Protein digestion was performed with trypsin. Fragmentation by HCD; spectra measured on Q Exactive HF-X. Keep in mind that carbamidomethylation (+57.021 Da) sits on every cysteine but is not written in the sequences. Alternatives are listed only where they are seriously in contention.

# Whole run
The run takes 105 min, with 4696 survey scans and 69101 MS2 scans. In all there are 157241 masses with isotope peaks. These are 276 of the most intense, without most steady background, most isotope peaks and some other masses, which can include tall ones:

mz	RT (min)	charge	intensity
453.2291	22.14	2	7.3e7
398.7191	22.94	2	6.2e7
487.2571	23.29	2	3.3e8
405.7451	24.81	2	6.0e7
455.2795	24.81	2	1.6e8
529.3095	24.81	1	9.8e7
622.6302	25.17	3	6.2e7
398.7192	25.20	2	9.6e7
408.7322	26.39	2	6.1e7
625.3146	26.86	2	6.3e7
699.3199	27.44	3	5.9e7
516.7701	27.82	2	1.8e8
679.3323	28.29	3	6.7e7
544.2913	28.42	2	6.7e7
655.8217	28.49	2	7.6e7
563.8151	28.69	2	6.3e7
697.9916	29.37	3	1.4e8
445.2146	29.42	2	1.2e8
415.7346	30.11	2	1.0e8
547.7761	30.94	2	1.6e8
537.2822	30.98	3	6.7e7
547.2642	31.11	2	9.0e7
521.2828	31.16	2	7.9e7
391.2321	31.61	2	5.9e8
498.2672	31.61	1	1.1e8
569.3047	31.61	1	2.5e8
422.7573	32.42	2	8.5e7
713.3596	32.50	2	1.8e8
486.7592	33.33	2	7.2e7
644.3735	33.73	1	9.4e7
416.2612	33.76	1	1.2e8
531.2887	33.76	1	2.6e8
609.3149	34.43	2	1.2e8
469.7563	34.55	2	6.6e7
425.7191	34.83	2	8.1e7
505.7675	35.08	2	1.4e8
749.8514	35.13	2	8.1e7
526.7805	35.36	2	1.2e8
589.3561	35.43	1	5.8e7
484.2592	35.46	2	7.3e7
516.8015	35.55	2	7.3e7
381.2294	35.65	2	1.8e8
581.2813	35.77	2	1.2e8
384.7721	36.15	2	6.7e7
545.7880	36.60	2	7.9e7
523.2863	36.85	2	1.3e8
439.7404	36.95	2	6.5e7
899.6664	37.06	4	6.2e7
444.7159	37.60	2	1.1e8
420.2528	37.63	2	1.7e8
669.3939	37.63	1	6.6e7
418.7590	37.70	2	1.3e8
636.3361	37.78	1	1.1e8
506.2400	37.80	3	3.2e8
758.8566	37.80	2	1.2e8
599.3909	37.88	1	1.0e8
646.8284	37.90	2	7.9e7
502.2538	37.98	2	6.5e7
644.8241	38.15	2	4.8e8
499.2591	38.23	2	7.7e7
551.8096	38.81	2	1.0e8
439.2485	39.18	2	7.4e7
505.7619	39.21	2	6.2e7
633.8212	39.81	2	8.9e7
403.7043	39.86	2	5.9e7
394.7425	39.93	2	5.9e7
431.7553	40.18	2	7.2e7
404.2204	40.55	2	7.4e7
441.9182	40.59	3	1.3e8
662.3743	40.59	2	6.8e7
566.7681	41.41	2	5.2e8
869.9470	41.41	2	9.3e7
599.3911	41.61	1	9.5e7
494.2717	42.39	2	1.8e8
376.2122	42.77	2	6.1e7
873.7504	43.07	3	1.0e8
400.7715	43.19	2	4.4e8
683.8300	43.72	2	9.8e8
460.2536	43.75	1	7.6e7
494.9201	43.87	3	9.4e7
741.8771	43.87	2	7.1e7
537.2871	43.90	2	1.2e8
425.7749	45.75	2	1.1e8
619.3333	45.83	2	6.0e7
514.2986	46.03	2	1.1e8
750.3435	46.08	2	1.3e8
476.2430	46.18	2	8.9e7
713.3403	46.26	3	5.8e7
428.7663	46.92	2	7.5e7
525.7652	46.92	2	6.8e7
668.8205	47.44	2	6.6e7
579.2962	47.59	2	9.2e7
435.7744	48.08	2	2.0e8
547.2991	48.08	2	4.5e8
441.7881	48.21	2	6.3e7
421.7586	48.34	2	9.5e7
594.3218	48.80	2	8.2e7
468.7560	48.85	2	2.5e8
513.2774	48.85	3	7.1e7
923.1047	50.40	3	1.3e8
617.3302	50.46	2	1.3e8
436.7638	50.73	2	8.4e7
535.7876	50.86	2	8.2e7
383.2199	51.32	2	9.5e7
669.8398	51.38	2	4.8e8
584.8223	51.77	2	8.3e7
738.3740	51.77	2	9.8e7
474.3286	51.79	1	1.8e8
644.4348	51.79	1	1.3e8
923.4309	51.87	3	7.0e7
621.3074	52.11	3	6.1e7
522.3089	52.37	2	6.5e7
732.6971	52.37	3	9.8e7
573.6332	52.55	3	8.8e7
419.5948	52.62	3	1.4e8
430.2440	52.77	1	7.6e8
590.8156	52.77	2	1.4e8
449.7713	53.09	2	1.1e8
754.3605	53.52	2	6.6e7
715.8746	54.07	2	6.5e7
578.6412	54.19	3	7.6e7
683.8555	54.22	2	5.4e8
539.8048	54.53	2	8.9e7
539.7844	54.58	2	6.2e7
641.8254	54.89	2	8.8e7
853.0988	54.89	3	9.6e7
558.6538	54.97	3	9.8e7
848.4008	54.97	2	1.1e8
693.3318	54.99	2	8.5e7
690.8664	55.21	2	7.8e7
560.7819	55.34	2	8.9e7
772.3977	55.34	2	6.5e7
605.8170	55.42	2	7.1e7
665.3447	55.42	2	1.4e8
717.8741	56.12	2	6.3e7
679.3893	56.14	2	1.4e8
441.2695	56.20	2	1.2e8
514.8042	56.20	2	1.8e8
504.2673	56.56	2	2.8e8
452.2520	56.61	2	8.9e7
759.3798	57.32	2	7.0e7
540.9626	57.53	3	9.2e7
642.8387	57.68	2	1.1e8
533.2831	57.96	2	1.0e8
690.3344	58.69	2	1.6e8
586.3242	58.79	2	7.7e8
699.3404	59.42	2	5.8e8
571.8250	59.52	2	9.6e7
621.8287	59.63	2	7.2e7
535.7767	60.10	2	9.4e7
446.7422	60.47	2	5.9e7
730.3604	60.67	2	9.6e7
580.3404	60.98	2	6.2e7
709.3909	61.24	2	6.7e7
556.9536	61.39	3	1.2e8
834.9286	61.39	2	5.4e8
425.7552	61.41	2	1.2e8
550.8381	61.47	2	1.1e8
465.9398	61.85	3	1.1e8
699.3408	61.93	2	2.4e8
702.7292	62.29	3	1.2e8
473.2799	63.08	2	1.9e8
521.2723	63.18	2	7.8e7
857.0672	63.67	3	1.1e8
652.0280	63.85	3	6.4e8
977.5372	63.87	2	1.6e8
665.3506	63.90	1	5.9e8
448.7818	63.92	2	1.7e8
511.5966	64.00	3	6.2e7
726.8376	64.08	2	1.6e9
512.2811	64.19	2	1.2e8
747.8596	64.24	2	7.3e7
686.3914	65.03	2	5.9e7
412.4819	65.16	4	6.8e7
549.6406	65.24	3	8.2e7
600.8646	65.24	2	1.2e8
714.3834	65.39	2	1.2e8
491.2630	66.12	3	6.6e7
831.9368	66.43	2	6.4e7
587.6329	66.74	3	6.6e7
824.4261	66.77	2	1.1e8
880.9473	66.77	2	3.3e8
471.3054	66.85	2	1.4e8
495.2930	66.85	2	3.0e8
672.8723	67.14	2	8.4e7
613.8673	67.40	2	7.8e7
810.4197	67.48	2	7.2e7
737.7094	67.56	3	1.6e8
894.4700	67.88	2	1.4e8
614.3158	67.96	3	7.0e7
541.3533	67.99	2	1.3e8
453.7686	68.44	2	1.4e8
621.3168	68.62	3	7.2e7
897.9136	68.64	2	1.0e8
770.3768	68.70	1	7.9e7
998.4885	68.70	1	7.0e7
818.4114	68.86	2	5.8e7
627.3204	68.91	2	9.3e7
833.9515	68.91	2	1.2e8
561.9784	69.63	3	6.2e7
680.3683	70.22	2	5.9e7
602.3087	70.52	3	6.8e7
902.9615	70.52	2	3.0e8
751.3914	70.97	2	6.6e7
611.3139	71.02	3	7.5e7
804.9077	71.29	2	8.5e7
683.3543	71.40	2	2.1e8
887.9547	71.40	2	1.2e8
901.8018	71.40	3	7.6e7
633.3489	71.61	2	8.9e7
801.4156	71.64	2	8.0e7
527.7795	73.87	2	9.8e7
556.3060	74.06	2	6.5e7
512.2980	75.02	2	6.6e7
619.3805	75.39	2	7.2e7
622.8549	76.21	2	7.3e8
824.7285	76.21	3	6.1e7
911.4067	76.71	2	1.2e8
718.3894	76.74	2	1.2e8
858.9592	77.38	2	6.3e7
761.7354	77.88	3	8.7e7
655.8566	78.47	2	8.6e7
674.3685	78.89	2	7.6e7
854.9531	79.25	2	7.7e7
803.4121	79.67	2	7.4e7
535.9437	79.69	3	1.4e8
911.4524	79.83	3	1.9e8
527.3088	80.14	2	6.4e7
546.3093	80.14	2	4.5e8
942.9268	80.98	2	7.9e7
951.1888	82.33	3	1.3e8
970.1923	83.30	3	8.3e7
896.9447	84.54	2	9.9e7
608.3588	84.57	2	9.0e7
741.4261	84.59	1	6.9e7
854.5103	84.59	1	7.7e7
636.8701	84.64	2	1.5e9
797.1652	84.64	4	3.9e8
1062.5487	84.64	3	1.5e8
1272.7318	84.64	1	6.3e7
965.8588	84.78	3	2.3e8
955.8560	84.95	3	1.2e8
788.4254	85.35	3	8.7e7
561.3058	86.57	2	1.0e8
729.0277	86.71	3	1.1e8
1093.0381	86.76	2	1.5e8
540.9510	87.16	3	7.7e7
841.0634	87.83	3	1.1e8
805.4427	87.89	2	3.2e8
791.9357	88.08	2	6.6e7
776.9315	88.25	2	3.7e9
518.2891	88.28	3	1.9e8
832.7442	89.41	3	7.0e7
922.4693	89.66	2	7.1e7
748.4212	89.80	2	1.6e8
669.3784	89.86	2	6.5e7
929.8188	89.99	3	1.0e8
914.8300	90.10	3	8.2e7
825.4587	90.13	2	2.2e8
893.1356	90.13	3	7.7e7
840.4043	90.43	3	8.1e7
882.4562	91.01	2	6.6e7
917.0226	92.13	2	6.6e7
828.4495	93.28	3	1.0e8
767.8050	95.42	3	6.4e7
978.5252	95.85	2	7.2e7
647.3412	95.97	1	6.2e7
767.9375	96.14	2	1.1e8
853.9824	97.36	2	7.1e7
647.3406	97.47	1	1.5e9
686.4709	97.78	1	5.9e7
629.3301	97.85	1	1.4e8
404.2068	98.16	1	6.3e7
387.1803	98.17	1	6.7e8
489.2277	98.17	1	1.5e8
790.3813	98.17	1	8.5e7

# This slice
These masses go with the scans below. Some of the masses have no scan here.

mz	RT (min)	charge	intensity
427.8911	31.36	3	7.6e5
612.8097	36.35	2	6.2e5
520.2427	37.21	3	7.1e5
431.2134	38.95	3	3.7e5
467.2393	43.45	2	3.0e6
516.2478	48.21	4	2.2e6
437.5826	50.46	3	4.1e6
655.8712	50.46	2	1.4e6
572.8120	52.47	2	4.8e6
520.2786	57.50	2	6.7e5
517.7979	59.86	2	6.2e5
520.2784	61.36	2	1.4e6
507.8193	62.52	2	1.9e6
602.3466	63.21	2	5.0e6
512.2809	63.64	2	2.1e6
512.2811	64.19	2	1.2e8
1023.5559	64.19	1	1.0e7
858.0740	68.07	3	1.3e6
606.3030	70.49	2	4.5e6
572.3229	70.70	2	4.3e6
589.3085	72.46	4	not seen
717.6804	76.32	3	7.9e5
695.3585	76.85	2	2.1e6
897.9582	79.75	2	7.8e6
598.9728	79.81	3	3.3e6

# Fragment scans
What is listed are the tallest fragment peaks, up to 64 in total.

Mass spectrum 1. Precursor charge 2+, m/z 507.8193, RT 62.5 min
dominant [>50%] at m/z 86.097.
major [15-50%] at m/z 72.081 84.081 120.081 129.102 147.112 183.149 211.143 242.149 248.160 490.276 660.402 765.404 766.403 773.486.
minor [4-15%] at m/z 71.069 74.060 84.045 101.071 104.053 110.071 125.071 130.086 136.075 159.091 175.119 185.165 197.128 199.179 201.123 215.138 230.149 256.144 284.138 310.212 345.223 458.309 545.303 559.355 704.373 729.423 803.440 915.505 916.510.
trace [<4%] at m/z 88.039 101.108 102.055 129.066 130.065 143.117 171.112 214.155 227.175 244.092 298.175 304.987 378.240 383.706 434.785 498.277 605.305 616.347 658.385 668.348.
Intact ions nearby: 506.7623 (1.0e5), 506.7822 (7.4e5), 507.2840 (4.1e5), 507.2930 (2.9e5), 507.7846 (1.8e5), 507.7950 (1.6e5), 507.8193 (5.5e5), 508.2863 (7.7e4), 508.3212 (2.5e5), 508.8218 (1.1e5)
Matches: {"GAILTTIVAR": "near certain"}
Identified fragments:
ion	m/z
immonium V	72.08
immonium T	74.06
immonium L/I	86.10
a2	101.07
b2	129.07
y1	175.12
a3	214.16
b3	242.15
y3	345.22
y7-H2O^2	378.24
y8-H2O^2	434.79
y4	458.31
y5	559.36
y6	660.40
y7	773.49

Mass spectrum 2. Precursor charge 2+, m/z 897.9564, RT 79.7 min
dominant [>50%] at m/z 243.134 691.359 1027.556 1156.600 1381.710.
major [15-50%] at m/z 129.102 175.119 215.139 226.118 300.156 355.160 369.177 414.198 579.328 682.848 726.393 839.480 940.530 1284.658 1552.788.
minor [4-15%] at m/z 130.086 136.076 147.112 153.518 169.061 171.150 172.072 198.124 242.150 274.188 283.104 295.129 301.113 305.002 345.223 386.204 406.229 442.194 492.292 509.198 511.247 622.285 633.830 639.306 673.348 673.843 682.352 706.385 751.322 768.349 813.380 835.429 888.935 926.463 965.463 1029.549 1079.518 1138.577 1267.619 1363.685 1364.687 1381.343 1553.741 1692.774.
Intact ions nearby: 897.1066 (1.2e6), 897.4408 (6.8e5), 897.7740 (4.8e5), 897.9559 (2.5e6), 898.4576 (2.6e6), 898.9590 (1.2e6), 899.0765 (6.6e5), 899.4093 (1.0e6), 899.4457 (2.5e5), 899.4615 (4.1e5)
Matches: {"IEGNPQESTLFSFAVR": "near certain"}
Identified fragments:
ion	m/z
int(GN)	172.07
y1	175.12
int(PQ-CO)	198.12
a2	215.14
int(PQ)	226.12
b2	243.13
y2	274.19
int(EGN-H2O)	283.10
b3	300.16
int(EGN)	301.11
y3	345.22
int(PQE)	355.16
a4	386.20
b4	414.20
int(PQES)	442.19
y4	492.29
b5	511.25
y5	579.33
b6-NH3	622.29
y11-H2O^2	633.83
b6	639.31
y12-H2O^2	682.35
y12-NH3^2	682.85
y12^2	691.36
y6	726.39
b7-NH3	751.32
b7	768.35
y7	839.48
y8	940.53
y9	1027.56
y10	1156.60
y11	1284.66
y12-NH3	1364.69
y12	1381.71
y14	1552.79

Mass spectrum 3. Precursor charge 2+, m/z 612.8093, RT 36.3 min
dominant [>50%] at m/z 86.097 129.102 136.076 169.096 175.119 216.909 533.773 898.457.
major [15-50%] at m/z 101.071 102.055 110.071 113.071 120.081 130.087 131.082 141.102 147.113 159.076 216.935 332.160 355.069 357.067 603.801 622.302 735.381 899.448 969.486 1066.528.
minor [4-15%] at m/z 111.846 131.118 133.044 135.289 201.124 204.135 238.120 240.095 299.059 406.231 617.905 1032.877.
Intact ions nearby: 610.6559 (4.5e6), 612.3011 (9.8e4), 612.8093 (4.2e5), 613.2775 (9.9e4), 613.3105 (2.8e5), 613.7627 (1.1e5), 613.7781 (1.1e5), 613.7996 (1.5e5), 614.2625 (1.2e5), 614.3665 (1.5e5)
Matches: {"ASPAYIESTTGK": "near certain"}
Identified fragments:
ion	m/z
immonium L/I	86.10
immonium E	102.06
y1-H2O	129.10
y1-NH3	130.09
a2	131.08
immonium Y	136.08
int(PA-CO)	141.10
y1	147.11
b2	159.08
int(PA)	169.10
y2	204.14
b3-H2O	238.12
int(PAY)	332.16
y4	406.23
y10^2	533.77
precursor-H2O^2	603.80
y6	622.30
y7	735.38
y8	898.46
y9	969.49
y10	1066.53

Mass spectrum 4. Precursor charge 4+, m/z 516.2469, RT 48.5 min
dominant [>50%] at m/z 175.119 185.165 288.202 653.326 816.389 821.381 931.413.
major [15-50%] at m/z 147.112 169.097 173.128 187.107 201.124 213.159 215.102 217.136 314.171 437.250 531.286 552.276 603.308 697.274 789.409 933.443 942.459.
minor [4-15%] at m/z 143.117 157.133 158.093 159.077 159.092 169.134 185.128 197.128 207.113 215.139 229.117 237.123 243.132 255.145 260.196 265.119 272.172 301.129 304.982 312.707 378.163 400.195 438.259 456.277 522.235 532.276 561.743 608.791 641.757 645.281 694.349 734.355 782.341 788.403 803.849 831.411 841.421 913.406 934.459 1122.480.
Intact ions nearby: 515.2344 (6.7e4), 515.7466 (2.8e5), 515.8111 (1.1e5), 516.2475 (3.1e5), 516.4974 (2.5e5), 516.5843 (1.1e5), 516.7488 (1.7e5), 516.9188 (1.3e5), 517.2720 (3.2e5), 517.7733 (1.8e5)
Matches: {"VLKDPVQCPNEHYFCR": "very likely"}
Identified fragments:
ion	m/z
y1-NH3	158.09
y1	175.12
a2	185.17
b2	213.16
b4	456.28
y8^2	561.74
y9^2	641.76
y4	645.28
y10-NH3^2	697.27
y5	782.34
y12^2	803.85
y8	1122.48
Likely co-fragmented peptide: VDYTDYVR (2+, m/z 515.75): b2 215.10, b3 378.16, y3 437.25, y4 552.28, y5 653.33, y6 816.39, y7 931.41

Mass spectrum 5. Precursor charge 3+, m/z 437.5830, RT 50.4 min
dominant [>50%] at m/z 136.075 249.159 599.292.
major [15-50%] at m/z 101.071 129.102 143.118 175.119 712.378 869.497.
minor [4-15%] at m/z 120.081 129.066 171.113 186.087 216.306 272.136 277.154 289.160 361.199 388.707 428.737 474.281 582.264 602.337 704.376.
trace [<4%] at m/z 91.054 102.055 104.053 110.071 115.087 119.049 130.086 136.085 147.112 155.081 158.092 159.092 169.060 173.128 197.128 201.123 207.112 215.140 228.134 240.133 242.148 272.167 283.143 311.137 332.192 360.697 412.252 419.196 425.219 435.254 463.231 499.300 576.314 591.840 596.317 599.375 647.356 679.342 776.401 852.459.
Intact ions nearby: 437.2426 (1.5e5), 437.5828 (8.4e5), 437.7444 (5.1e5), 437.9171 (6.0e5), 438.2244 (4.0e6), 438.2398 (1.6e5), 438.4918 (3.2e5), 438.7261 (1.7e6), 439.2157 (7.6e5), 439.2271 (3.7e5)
Matches: {"GAGQKPGIQIWR": "near certain"}
Identified fragments:
ion	m/z
a2	101.07
b2	129.07
a3	158.09
immonium W	159.09
y1	175.12
b3	186.09
y2	361.20
y7^2	435.25
y3	474.28
y8^2	499.30
y10^2	591.84
b7	596.32
y4	602.34
y7	869.50

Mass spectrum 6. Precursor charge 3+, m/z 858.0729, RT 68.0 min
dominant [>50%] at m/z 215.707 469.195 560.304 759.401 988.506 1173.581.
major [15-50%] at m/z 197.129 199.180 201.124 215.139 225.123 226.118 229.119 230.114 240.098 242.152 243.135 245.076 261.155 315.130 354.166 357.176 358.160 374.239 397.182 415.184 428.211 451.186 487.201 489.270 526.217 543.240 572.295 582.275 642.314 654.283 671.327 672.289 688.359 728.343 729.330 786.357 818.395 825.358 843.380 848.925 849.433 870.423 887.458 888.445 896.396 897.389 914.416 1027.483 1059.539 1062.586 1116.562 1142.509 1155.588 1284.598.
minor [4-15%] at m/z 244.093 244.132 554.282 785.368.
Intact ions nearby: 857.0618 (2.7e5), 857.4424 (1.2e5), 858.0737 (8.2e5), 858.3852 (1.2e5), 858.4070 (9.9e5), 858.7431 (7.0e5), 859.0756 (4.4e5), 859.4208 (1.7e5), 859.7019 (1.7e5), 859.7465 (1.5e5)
Matches: {"ELEDLQDALDEQGGATQAQADLNK": "near certain"}
Identified fragments:
ion	m/z
int(DL-CO)	201.12
a2	215.14
b2-H2O	225.12
int(DL)	229.12
int(TQ)	230.11
int(LQ)	242.15
b2	243.14
int(QD)	244.09
y2-NH3	244.13
int(ED)	245.08
y2	261.16
int(QDA)	315.13
b3-H2O	354.17
int(DLQ)	357.18
int(LED)	358.16
y3	374.24
int(DALD)	415.18
int(LQDA)	428.21
b4-H2O	469.20
b4	487.20
y4	489.27
y5	560.30
b5-H2O	582.28
y13-H2O^2	642.31
y6-NH3	671.33
y6	688.36
b6	728.34
y7	759.40
b7-H2O	825.36
b7	843.38
y8-NH3	870.42
y8	887.46
b8-H2O	896.40
b8-NH3	897.39
b8	914.42
y9	988.51
b9	1027.48
y10	1059.54
y11	1116.56
b10	1142.51
y12-H2O	1155.59
y12	1173.58
y13-NH3	1284.60

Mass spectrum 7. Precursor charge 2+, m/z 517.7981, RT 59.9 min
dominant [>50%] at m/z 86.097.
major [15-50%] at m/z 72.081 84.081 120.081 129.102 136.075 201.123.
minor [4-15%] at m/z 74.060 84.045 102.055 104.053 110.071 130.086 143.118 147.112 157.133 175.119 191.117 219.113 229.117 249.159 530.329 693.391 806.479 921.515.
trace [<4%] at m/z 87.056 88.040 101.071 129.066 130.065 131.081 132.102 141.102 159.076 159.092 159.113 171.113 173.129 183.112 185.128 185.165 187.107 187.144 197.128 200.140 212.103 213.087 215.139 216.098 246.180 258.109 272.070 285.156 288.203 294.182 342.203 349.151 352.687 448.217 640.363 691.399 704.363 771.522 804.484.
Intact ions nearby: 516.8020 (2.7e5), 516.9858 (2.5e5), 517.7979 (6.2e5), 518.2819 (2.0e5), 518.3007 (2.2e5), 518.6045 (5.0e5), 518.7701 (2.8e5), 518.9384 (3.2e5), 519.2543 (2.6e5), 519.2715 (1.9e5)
Matches: {"LDLYANVVK": "near certain"}
Identified fragments:
ion	m/z
immonium V	72.08
immonium K-NH3	84.08
immonium L/I	86.10
immonium N	87.06
immonium D	88.04
y1-H2O	129.10
y1-NH3	130.09
immonium Y	136.08
y1	147.11
a2	201.12
b2	229.12
y2	246.18
int(ANV)	285.16
b3	342.20
int(YAN)	349.15
int(YANV)	448.22
y5	530.33
y6	693.39
y7	806.48
y8	921.52

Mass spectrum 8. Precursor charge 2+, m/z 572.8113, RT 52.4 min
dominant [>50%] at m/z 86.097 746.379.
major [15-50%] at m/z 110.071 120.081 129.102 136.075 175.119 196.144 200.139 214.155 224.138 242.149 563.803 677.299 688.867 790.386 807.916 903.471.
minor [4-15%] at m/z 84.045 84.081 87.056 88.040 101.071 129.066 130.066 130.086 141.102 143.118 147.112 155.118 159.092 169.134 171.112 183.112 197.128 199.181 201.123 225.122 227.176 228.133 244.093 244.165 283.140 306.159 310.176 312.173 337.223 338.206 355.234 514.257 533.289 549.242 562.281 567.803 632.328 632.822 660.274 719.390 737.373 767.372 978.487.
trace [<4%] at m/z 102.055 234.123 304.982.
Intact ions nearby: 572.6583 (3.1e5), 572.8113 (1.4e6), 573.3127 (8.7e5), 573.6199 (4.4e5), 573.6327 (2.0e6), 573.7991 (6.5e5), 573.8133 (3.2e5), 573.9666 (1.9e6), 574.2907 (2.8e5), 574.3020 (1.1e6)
Matches: {"QILLQNEMR": "near certain"}
Identified fragments:
ion	m/z
immonium E-H2O	84.05
immonium L/I	86.10
immonium N	87.06
a1	101.07
immonium E	102.06
y1	175.12
a2	214.16
b2-H2O	224.14
b2-NH3	225.12
b2	242.15
y2	306.16
b3-H2O	337.22
b3-NH3	338.21
b3	355.23
y4	549.24
precursor-H2O^2	563.80
y5-NH3	660.27
y5	677.30
y6	790.39
y7	903.47

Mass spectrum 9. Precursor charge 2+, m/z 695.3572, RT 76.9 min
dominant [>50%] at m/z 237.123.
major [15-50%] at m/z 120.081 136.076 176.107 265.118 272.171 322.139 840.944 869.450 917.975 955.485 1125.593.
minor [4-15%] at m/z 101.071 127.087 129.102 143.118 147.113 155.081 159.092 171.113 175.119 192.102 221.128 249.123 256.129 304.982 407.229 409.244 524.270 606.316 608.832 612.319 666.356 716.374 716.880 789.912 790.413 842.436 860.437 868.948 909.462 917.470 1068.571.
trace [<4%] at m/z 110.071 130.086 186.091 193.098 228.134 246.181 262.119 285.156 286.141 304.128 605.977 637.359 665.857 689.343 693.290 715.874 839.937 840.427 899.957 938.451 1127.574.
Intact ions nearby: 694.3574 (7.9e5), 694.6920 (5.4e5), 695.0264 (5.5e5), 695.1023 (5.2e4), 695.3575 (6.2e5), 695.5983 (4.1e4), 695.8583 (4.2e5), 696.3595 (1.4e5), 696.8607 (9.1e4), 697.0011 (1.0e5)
Matches: {"TYGINFGLDYVK": "near certain"}
Identified fragments:
ion	m/z
immonium F	120.08
y1-H2O	129.10
y1-NH3	130.09
immonium Y	136.08
int(GI-CO)	143.12
y1	147.11
int(GI)	171.11
int(IN)	228.13
a2	237.12
y2	246.18
int(NF)	262.12
b2	265.12
int(GIN)	285.16
int(GLD)	286.14
b3-H2O	304.13
b3	322.14
y3	409.24
y4	524.27
y5	637.36
y8-NH3	938.45
y8	955.49
y9	1068.57
y10	1125.59

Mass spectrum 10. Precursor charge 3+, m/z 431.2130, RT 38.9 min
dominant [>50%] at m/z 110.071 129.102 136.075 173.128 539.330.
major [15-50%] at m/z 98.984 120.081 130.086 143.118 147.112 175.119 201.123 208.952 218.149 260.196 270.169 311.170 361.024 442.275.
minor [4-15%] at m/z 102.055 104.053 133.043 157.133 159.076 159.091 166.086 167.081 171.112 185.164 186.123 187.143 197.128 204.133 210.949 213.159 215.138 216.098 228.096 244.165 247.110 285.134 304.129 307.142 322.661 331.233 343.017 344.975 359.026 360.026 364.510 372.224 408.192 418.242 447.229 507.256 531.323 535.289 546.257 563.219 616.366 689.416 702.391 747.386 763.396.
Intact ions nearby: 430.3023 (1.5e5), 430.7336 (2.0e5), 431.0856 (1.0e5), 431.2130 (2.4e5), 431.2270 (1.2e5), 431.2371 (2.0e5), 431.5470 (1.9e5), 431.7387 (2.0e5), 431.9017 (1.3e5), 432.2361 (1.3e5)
Matches: {"SLHFYHVTCK": "near certain"}
Identified fragments:
ion	m/z
immonium H	110.07
immonium F	120.08
y1-H2O	129.10
y1-NH3	130.09
immonium C(cam)	133.04
immonium Y	136.08
y1	147.11
a2	173.13
b2	201.12
y2	307.14
y5^2	322.66
y8^3	364.51
y3	408.19
y4	507.26
y8^2	546.26

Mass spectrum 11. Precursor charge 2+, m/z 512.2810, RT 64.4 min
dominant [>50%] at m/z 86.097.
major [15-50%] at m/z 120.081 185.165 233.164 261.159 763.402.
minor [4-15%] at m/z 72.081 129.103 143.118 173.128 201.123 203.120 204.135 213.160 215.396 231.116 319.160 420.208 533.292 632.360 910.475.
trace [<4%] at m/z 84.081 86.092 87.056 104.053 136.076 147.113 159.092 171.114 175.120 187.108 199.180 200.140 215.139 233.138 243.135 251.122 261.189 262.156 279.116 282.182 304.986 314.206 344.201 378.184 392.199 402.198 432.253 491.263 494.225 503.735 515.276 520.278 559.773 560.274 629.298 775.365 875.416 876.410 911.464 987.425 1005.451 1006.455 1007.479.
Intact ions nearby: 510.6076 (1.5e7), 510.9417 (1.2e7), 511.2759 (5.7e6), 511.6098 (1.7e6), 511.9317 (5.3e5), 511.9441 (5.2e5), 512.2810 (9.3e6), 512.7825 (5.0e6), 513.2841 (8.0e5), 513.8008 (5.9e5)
Matches: {"IFMVITDGK": "near certain"}
Identified fragments:
ion	m/z
immonium V	72.08
immonium K-NH3	84.08
immonium L/I	86.10
immonium M	104.05
immonium F	120.08
y1-H2O	129.10
y1	147.11
int(VI-CO)	185.17
y2-NH3	187.11
int(MV-CO)	203.12
y2	204.14
int(VI)	213.16
int(IT)	215.14
int(MV)	231.12
a2	233.16
int(FM-CO)	251.12
b2	261.16
int(FM)	279.12
int(VIT)	314.21
y3	319.16
int(MVI)	344.20
int(FMV)	378.18
b3	392.20
y4-H2O	402.20
y4	420.21
b4	491.26
y5-H2O	515.28
y5	533.29
y6	632.36
y7	763.40
y8	910.48

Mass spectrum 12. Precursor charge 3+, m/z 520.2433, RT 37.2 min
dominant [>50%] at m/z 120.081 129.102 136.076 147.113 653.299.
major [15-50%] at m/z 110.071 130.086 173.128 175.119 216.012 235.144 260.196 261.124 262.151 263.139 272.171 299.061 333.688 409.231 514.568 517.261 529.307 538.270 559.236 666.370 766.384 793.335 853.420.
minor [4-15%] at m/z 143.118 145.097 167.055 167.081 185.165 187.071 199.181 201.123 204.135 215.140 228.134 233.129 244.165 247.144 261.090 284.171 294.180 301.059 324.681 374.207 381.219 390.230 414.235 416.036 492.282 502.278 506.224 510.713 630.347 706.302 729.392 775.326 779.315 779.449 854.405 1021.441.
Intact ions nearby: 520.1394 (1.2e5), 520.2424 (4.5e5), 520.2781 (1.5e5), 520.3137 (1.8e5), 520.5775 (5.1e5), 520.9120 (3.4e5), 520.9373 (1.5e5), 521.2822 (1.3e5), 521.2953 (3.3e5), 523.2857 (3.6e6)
Matches: {"KGEEDFSIDEHPR": "near certain"}
Identified fragments:
ion	m/z
immonium H	110.07
immonium F	120.08
y1	175.12
y4-NH3^2	261.12
y2	272.17
y3	409.23
precursor-NH3^3	514.57
y4	538.27
b5	559.24
y5	653.30
b6	706.30
y6	766.38
b7-H2O	775.33
b7	793.34
y7	853.42
b9	1021.44

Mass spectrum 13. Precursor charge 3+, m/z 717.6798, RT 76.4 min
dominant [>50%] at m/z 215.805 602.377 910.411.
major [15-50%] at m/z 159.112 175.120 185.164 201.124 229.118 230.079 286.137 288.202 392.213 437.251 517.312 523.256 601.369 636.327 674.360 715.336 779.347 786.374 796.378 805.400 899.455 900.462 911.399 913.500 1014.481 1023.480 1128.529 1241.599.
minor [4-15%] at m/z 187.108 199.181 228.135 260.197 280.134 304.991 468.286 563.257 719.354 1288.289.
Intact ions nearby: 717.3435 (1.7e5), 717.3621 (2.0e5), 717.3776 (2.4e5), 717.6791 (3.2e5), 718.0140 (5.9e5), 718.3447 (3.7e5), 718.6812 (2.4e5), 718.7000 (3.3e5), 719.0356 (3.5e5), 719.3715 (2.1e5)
Matches: {"SVLHYDAIDNINCLMSGTK": "near certain"}
Identified fragments:
ion	m/z
a2	159.11
b2	187.11
int(ID-CO)	201.12
int(NI)	228.14
int(ID)	229.12
y4	392.21
b4	437.25
y5	523.26
y6	636.33
b6	715.34
y7-NH3	779.35
b7	786.37
y7	796.38
b8	899.46
y8	910.41
b9	1014.48
y9	1023.48
b10	1128.53
b11	1241.60

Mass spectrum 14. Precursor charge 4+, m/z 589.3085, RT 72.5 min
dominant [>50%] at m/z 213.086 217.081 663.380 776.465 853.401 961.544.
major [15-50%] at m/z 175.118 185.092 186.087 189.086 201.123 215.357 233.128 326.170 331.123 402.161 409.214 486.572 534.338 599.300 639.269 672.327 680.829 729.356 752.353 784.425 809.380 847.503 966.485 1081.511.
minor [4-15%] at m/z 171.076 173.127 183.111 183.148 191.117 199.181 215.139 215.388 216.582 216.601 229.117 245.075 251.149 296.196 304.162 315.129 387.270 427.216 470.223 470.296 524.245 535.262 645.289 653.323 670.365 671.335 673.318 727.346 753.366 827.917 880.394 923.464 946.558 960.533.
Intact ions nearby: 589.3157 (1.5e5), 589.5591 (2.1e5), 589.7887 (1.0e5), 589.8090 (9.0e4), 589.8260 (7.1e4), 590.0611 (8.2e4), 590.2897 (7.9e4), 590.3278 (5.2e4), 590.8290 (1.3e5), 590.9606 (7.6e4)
Matches: {"NAELKDLLPYGFAIHHAGMTR": "near certain"}
Identified fragments:
ion	m/z
y1	175.12
b2	186.09
b3	315.13
y13^3	486.57
y5	535.26
y11^2	599.30
b6-H2O	653.32
b6	671.34
y6	672.33
y12^2	680.83
y13^2	729.36
b7	784.43
y7	809.38

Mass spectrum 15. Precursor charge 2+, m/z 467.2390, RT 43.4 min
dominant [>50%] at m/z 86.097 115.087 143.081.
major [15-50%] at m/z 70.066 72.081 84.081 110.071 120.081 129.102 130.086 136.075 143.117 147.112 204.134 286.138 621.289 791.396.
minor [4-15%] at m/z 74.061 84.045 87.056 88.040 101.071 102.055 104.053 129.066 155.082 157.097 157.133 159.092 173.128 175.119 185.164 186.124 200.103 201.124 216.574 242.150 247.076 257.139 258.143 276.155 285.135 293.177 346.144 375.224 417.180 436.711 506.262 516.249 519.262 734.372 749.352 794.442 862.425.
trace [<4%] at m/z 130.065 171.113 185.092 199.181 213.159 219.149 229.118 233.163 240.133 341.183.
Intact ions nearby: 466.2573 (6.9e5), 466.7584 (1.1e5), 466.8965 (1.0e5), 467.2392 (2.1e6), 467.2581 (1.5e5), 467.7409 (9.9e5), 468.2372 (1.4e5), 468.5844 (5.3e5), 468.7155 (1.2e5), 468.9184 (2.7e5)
Matches: {"AAGLDMVEK": "near certain"}
Identified fragments:
ion	m/z
immonium V	72.08
immonium E-H2O	84.05
immonium K-NH3	84.08
immonium L/I	86.10
immonium D	88.04
int(AG-CO)	101.07
immonium E	102.06
immonium M	104.05
a2	115.09
int(AG)	129.07
y1-H2O	129.10
y1-NH3	130.09
b2	143.08
int(GL-CO)	143.12
y1	147.11
int(GL)	171.11
b3	200.10
int(LD-CO)	201.12
int(LD)	229.12
int(AGL)	242.15
int(DM)	247.08
y2-H2O	258.14
y2	276.16
int(GLD)	286.14
int(DMV)	346.14
y3	375.22
int(GLDM)	417.18
y4	506.26
y5	621.29
y6	734.37
y7	791.40
y8	862.43

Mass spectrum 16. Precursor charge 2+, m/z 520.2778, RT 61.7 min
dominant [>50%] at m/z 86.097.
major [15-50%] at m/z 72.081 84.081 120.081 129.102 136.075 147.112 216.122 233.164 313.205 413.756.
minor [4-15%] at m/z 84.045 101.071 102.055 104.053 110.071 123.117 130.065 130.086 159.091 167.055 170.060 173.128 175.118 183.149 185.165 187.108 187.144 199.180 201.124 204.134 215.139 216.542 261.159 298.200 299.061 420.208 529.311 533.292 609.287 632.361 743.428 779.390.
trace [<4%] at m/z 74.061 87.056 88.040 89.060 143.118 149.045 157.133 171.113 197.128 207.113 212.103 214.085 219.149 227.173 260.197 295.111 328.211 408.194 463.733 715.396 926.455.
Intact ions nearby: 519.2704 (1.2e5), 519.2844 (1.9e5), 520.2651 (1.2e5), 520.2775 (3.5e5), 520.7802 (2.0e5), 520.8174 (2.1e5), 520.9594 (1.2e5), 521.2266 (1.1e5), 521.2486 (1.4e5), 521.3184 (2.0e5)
Compared with scan 11, this peptide measures about 15.99 Da heavier. Shared peaks include scan 11's b2, y1, y2, y4, y5 and y6. Moved by the same mass: scan 11's b3 to 408.19, y7 to 779.39, y8 to 926.46.
Matches: {"IFM[Oxidation]VITDGK": "near certain"}
Identified fragments:
ion	m/z
immonium V	72.08
immonium T	74.06
immonium K-NH3	84.08
immonium L/I	86.10
immonium D	88.04
immonium M	104.05
immonium F	120.08
y1-H2O	129.10
y1-NH3	130.09
y1	147.11
y2-NH3	187.11
int(IT-CO)	187.14
int(IT-H2O)	197.13
y2	204.13
int(IT)	215.14
a2	233.16
b2	261.16
int(FM[Oxidation])	295.11
b3	408.19
y4	420.21
y8^2	463.73
y5	533.29
y6	632.36
y7-CH4SO	715.40
y7	779.39
y8	926.46

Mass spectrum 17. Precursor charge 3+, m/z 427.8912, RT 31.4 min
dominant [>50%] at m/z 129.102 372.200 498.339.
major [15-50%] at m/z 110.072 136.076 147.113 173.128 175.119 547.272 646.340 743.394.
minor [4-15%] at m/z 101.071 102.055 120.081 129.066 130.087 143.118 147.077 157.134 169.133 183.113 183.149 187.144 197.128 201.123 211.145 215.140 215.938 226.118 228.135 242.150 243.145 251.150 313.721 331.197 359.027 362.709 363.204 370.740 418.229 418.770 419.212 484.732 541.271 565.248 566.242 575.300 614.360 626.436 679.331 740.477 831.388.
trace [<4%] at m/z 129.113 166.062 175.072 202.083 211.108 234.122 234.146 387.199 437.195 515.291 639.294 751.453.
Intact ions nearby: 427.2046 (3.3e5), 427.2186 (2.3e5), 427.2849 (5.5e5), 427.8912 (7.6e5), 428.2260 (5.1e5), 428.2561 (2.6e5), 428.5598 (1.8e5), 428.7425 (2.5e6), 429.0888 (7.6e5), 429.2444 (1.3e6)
Matches: {"TVLHSEFHPSK": "very likely"}
Identified fragments:
ion	m/z
immonium E	102.06
immonium H	110.07
immonium F	120.08
y1-H2O	129.10
y1-NH3	130.09
y1	147.11
a2	173.13
b2-H2O	183.11
b2	201.12
y4-NH3^2	226.12
y2	234.15
y3	331.20
y8^2	484.73
y9^2	541.27

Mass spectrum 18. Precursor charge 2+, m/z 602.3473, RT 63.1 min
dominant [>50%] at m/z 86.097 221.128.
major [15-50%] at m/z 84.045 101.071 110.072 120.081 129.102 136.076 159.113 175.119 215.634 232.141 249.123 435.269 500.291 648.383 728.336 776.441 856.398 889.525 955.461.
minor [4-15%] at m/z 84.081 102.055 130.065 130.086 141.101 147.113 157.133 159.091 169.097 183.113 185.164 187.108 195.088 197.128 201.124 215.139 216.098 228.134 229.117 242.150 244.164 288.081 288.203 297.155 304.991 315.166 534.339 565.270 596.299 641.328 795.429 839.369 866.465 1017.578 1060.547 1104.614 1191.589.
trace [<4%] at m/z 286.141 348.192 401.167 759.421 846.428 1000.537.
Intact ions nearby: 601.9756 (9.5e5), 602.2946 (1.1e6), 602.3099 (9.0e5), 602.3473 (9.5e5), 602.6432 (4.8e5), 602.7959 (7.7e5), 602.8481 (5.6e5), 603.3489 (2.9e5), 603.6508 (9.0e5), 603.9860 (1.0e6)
Matches: {"VSQLQNVFIR": "near certain"}
Identified fragments:
ion	m/z
immonium Q-NH3	84.05
immonium L/I	86.10
immonium Q	101.07
immonium F	120.08
a2	159.11
b2-H2O	169.10
y1	175.12
b2	187.11
y2	288.20
b3-H2O	297.16
b3	315.17
y3	435.27
y4	534.34
y5	648.38
y6-NH3	759.42
y6	776.44
y7	889.53
y8	1017.58
y9	1104.61
Likely co-fragmented peptide: TFVQYFADGR (2+, m/z 602.30): y2 232.14, b2 249.12, b3 348.19, y5 565.27, y6 728.34, y7 856.40, y8 955.46

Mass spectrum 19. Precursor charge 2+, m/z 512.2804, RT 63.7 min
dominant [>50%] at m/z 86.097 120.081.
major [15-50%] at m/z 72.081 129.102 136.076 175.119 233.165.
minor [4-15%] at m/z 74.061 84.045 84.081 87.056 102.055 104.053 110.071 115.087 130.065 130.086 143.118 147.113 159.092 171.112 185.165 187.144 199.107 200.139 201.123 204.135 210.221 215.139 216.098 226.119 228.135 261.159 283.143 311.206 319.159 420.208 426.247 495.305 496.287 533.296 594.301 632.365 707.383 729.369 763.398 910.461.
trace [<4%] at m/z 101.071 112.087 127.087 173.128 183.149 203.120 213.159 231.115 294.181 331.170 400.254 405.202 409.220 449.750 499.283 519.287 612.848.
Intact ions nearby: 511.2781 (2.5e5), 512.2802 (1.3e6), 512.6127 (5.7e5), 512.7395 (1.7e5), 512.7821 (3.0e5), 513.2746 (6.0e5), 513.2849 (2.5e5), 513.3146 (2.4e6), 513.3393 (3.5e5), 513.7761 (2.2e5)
The same precursor as scan 11. Shared peaks include scan 11's y1, y2, y3, y4, y5, y6, y7 and y8.
Matches: {"IFMVITDGK": "near certain"}
Identified fragments:
ion	m/z
immonium V	72.08
immonium T	74.06
immonium K-NH3	84.08
immonium L/I	86.10
immonium M	104.05
immonium F	120.08
y1-H2O	129.10
y1-NH3	130.09
y1	147.11
int(VI-CO)	185.17
int(IT-CO)	187.14
int(MV-CO)	203.12
y2	204.14
int(VI)	213.16
int(IT)	215.14
int(MV)	231.12
a2	233.17
b2	261.16
y3	319.16
y4	420.21
y5	533.30
y6	632.37
y7	763.40
y8	910.46

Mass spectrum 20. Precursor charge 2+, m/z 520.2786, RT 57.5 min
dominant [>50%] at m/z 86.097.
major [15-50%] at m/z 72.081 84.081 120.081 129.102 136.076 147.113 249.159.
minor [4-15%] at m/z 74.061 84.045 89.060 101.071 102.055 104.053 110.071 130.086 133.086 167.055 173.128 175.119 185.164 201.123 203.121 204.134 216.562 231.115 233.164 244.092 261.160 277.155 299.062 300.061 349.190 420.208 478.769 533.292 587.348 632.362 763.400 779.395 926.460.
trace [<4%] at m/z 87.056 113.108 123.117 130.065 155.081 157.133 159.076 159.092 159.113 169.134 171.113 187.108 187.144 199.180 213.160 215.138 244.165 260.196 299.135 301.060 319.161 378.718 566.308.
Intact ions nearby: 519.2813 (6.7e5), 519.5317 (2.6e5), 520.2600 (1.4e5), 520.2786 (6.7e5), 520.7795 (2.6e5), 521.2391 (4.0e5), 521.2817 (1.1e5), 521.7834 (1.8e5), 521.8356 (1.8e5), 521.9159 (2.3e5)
Same precursor as scan 16, but 4 min earlier. Recurring here: scan 16's b2, y1, y2, y4, y5, y6, y7 and y8.
Matches: {"IFM[Oxidation]VITDGK": "near certain"}
Identified fragments:
ion	m/z
immonium V	72.08
immonium T	74.06
immonium K-NH3	84.08
immonium L/I	86.10
immonium M	104.05
immonium F	120.08
y1-H2O	129.10
y1-NH3	130.09
y1	147.11
int(VI-CO)	185.16
y2-NH3	187.11
int(IT-CO)	187.14
y2	204.13
int(VI)	213.16
int(IT)	215.14
a2	233.16
b2	261.16
y3	319.16
y4	420.21
y5	533.29
y6	632.36
y7	779.40
y8	926.46

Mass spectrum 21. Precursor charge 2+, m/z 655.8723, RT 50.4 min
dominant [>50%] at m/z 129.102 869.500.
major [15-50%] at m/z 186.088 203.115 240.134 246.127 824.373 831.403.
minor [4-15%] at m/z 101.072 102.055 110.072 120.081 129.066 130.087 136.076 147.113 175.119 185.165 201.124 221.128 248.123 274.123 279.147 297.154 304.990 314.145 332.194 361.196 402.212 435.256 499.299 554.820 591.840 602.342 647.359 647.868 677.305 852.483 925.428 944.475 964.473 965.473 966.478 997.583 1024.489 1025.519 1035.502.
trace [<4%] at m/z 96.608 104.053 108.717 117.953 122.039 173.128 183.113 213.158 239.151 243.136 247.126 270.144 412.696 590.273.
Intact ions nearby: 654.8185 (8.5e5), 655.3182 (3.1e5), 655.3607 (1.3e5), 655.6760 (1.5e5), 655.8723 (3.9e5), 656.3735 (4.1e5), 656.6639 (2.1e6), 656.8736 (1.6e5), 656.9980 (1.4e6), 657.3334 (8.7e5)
Same neutral mass as scan 5, at another charge and at about the same time. The peaks in common include scan 5's b3, y1, y2, y4, y7, y7^2, y8^2 and y10^2.
Matches: {"GAGQKPGIQIWR": "near certain"}
Identified fragments:
ion	m/z
a2	101.07
b2	129.07
y1	175.12
b3	186.09
b4	314.15
y2	361.20
y7^2	435.26
y8^2	499.30
y9-NH3^2	554.82
y10^2	591.84
y4	602.34
precursor-NH3^2	647.36
y7-NH3	852.48
y7	869.50
y8	997.58

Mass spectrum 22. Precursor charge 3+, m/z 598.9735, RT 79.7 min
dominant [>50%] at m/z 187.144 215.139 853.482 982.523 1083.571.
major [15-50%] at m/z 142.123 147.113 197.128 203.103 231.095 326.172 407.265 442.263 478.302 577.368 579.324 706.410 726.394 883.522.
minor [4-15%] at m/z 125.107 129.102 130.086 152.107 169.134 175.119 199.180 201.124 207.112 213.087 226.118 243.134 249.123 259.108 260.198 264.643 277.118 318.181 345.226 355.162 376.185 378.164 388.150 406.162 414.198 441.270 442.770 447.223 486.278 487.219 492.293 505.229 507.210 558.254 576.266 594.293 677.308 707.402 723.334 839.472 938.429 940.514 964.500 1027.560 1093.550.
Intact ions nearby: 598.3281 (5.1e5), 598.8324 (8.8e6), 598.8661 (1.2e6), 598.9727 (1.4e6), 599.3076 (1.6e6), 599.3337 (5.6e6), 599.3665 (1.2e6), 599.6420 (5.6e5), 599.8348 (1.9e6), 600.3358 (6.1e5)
The same neutral mass as scan 2, at another charge and at about the same time. Shared peaks include scan 2's y1, y3, y4, y5, y6, y7, y8 and y9.
Matches: {"IEGNPQESTLFSFAVR": "near certain"}
Identified fragments:
ion	m/z
y1	175.12
a2	215.14
b2	243.13
int(FAV)	318.18
y3	345.23
int(PQE)	355.16
b4	414.20
y4	492.29
y5	579.32
y6	726.39
y7	839.47
b9-H2O	938.43
y8	940.51
y9	1027.56

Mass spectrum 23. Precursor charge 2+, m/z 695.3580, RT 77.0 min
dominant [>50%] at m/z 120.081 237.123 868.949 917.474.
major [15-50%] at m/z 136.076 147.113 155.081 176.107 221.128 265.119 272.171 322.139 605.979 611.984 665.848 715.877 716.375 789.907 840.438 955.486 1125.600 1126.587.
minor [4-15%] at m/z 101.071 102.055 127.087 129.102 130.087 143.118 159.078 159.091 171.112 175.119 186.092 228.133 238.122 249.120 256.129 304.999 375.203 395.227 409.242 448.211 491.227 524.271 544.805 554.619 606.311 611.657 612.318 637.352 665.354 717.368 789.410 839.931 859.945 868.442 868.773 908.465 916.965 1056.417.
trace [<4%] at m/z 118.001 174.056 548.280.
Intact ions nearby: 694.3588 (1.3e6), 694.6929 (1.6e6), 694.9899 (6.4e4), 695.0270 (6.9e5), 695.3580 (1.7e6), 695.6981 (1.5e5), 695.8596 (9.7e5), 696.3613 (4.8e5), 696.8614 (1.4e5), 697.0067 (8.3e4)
The same precursor as scan 9 and at about the same time. Shared peaks include that scan's b2, b3, y1, y3, y4, y5, y8 and y10.
Matches: {"TYGINFGLDYVK": "near certain"}
Identified fragments:
ion	m/z
immonium F	120.08
y1-H2O	129.10
y1-NH3	130.09
immonium Y	136.08
y1	147.11
a2	237.12
b2	265.12
b3	322.14
int(INF)	375.20
y3	409.24
y4	524.27
y5	637.35
y8	955.49
y10	1125.60

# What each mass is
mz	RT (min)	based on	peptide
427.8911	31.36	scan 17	TVLHSEFHPSK
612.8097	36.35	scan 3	ASPAYIESTTGK
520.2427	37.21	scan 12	KGEEDFSIDEHPR
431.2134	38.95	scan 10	SLHFYHVTCK
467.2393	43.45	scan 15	AAGLDMVEK
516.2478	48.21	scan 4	VLKDPVQCPNEHYFCR
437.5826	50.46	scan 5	GAGQKPGIQIWR
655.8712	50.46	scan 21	GAGQKPGIQIWR
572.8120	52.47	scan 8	QILLQNEMR
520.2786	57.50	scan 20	IFM[Oxidation]VITDGK
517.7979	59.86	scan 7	LDLYANVVK
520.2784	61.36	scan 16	IFM[Oxidation]VITDGK
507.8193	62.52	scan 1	GAILTTIVAR
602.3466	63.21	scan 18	VSQLQNVFIR
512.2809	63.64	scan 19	IFMVITDGK
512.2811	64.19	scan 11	IFMVITDGK
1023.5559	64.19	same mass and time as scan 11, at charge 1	IFMVITDGK
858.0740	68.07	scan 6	ELEDLQDALDEQGGATQAQADLNK
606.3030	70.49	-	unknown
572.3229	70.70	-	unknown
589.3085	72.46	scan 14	NAELKDLLPYGFAIHHAGMTR
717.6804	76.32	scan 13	SVLHYDAIDNINCLMSGTK
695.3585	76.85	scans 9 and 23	TYGINFGLDYVK
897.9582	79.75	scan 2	IEGNPQESTLFSFAVR
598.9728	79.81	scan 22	IEGNPQESTLFSFAVR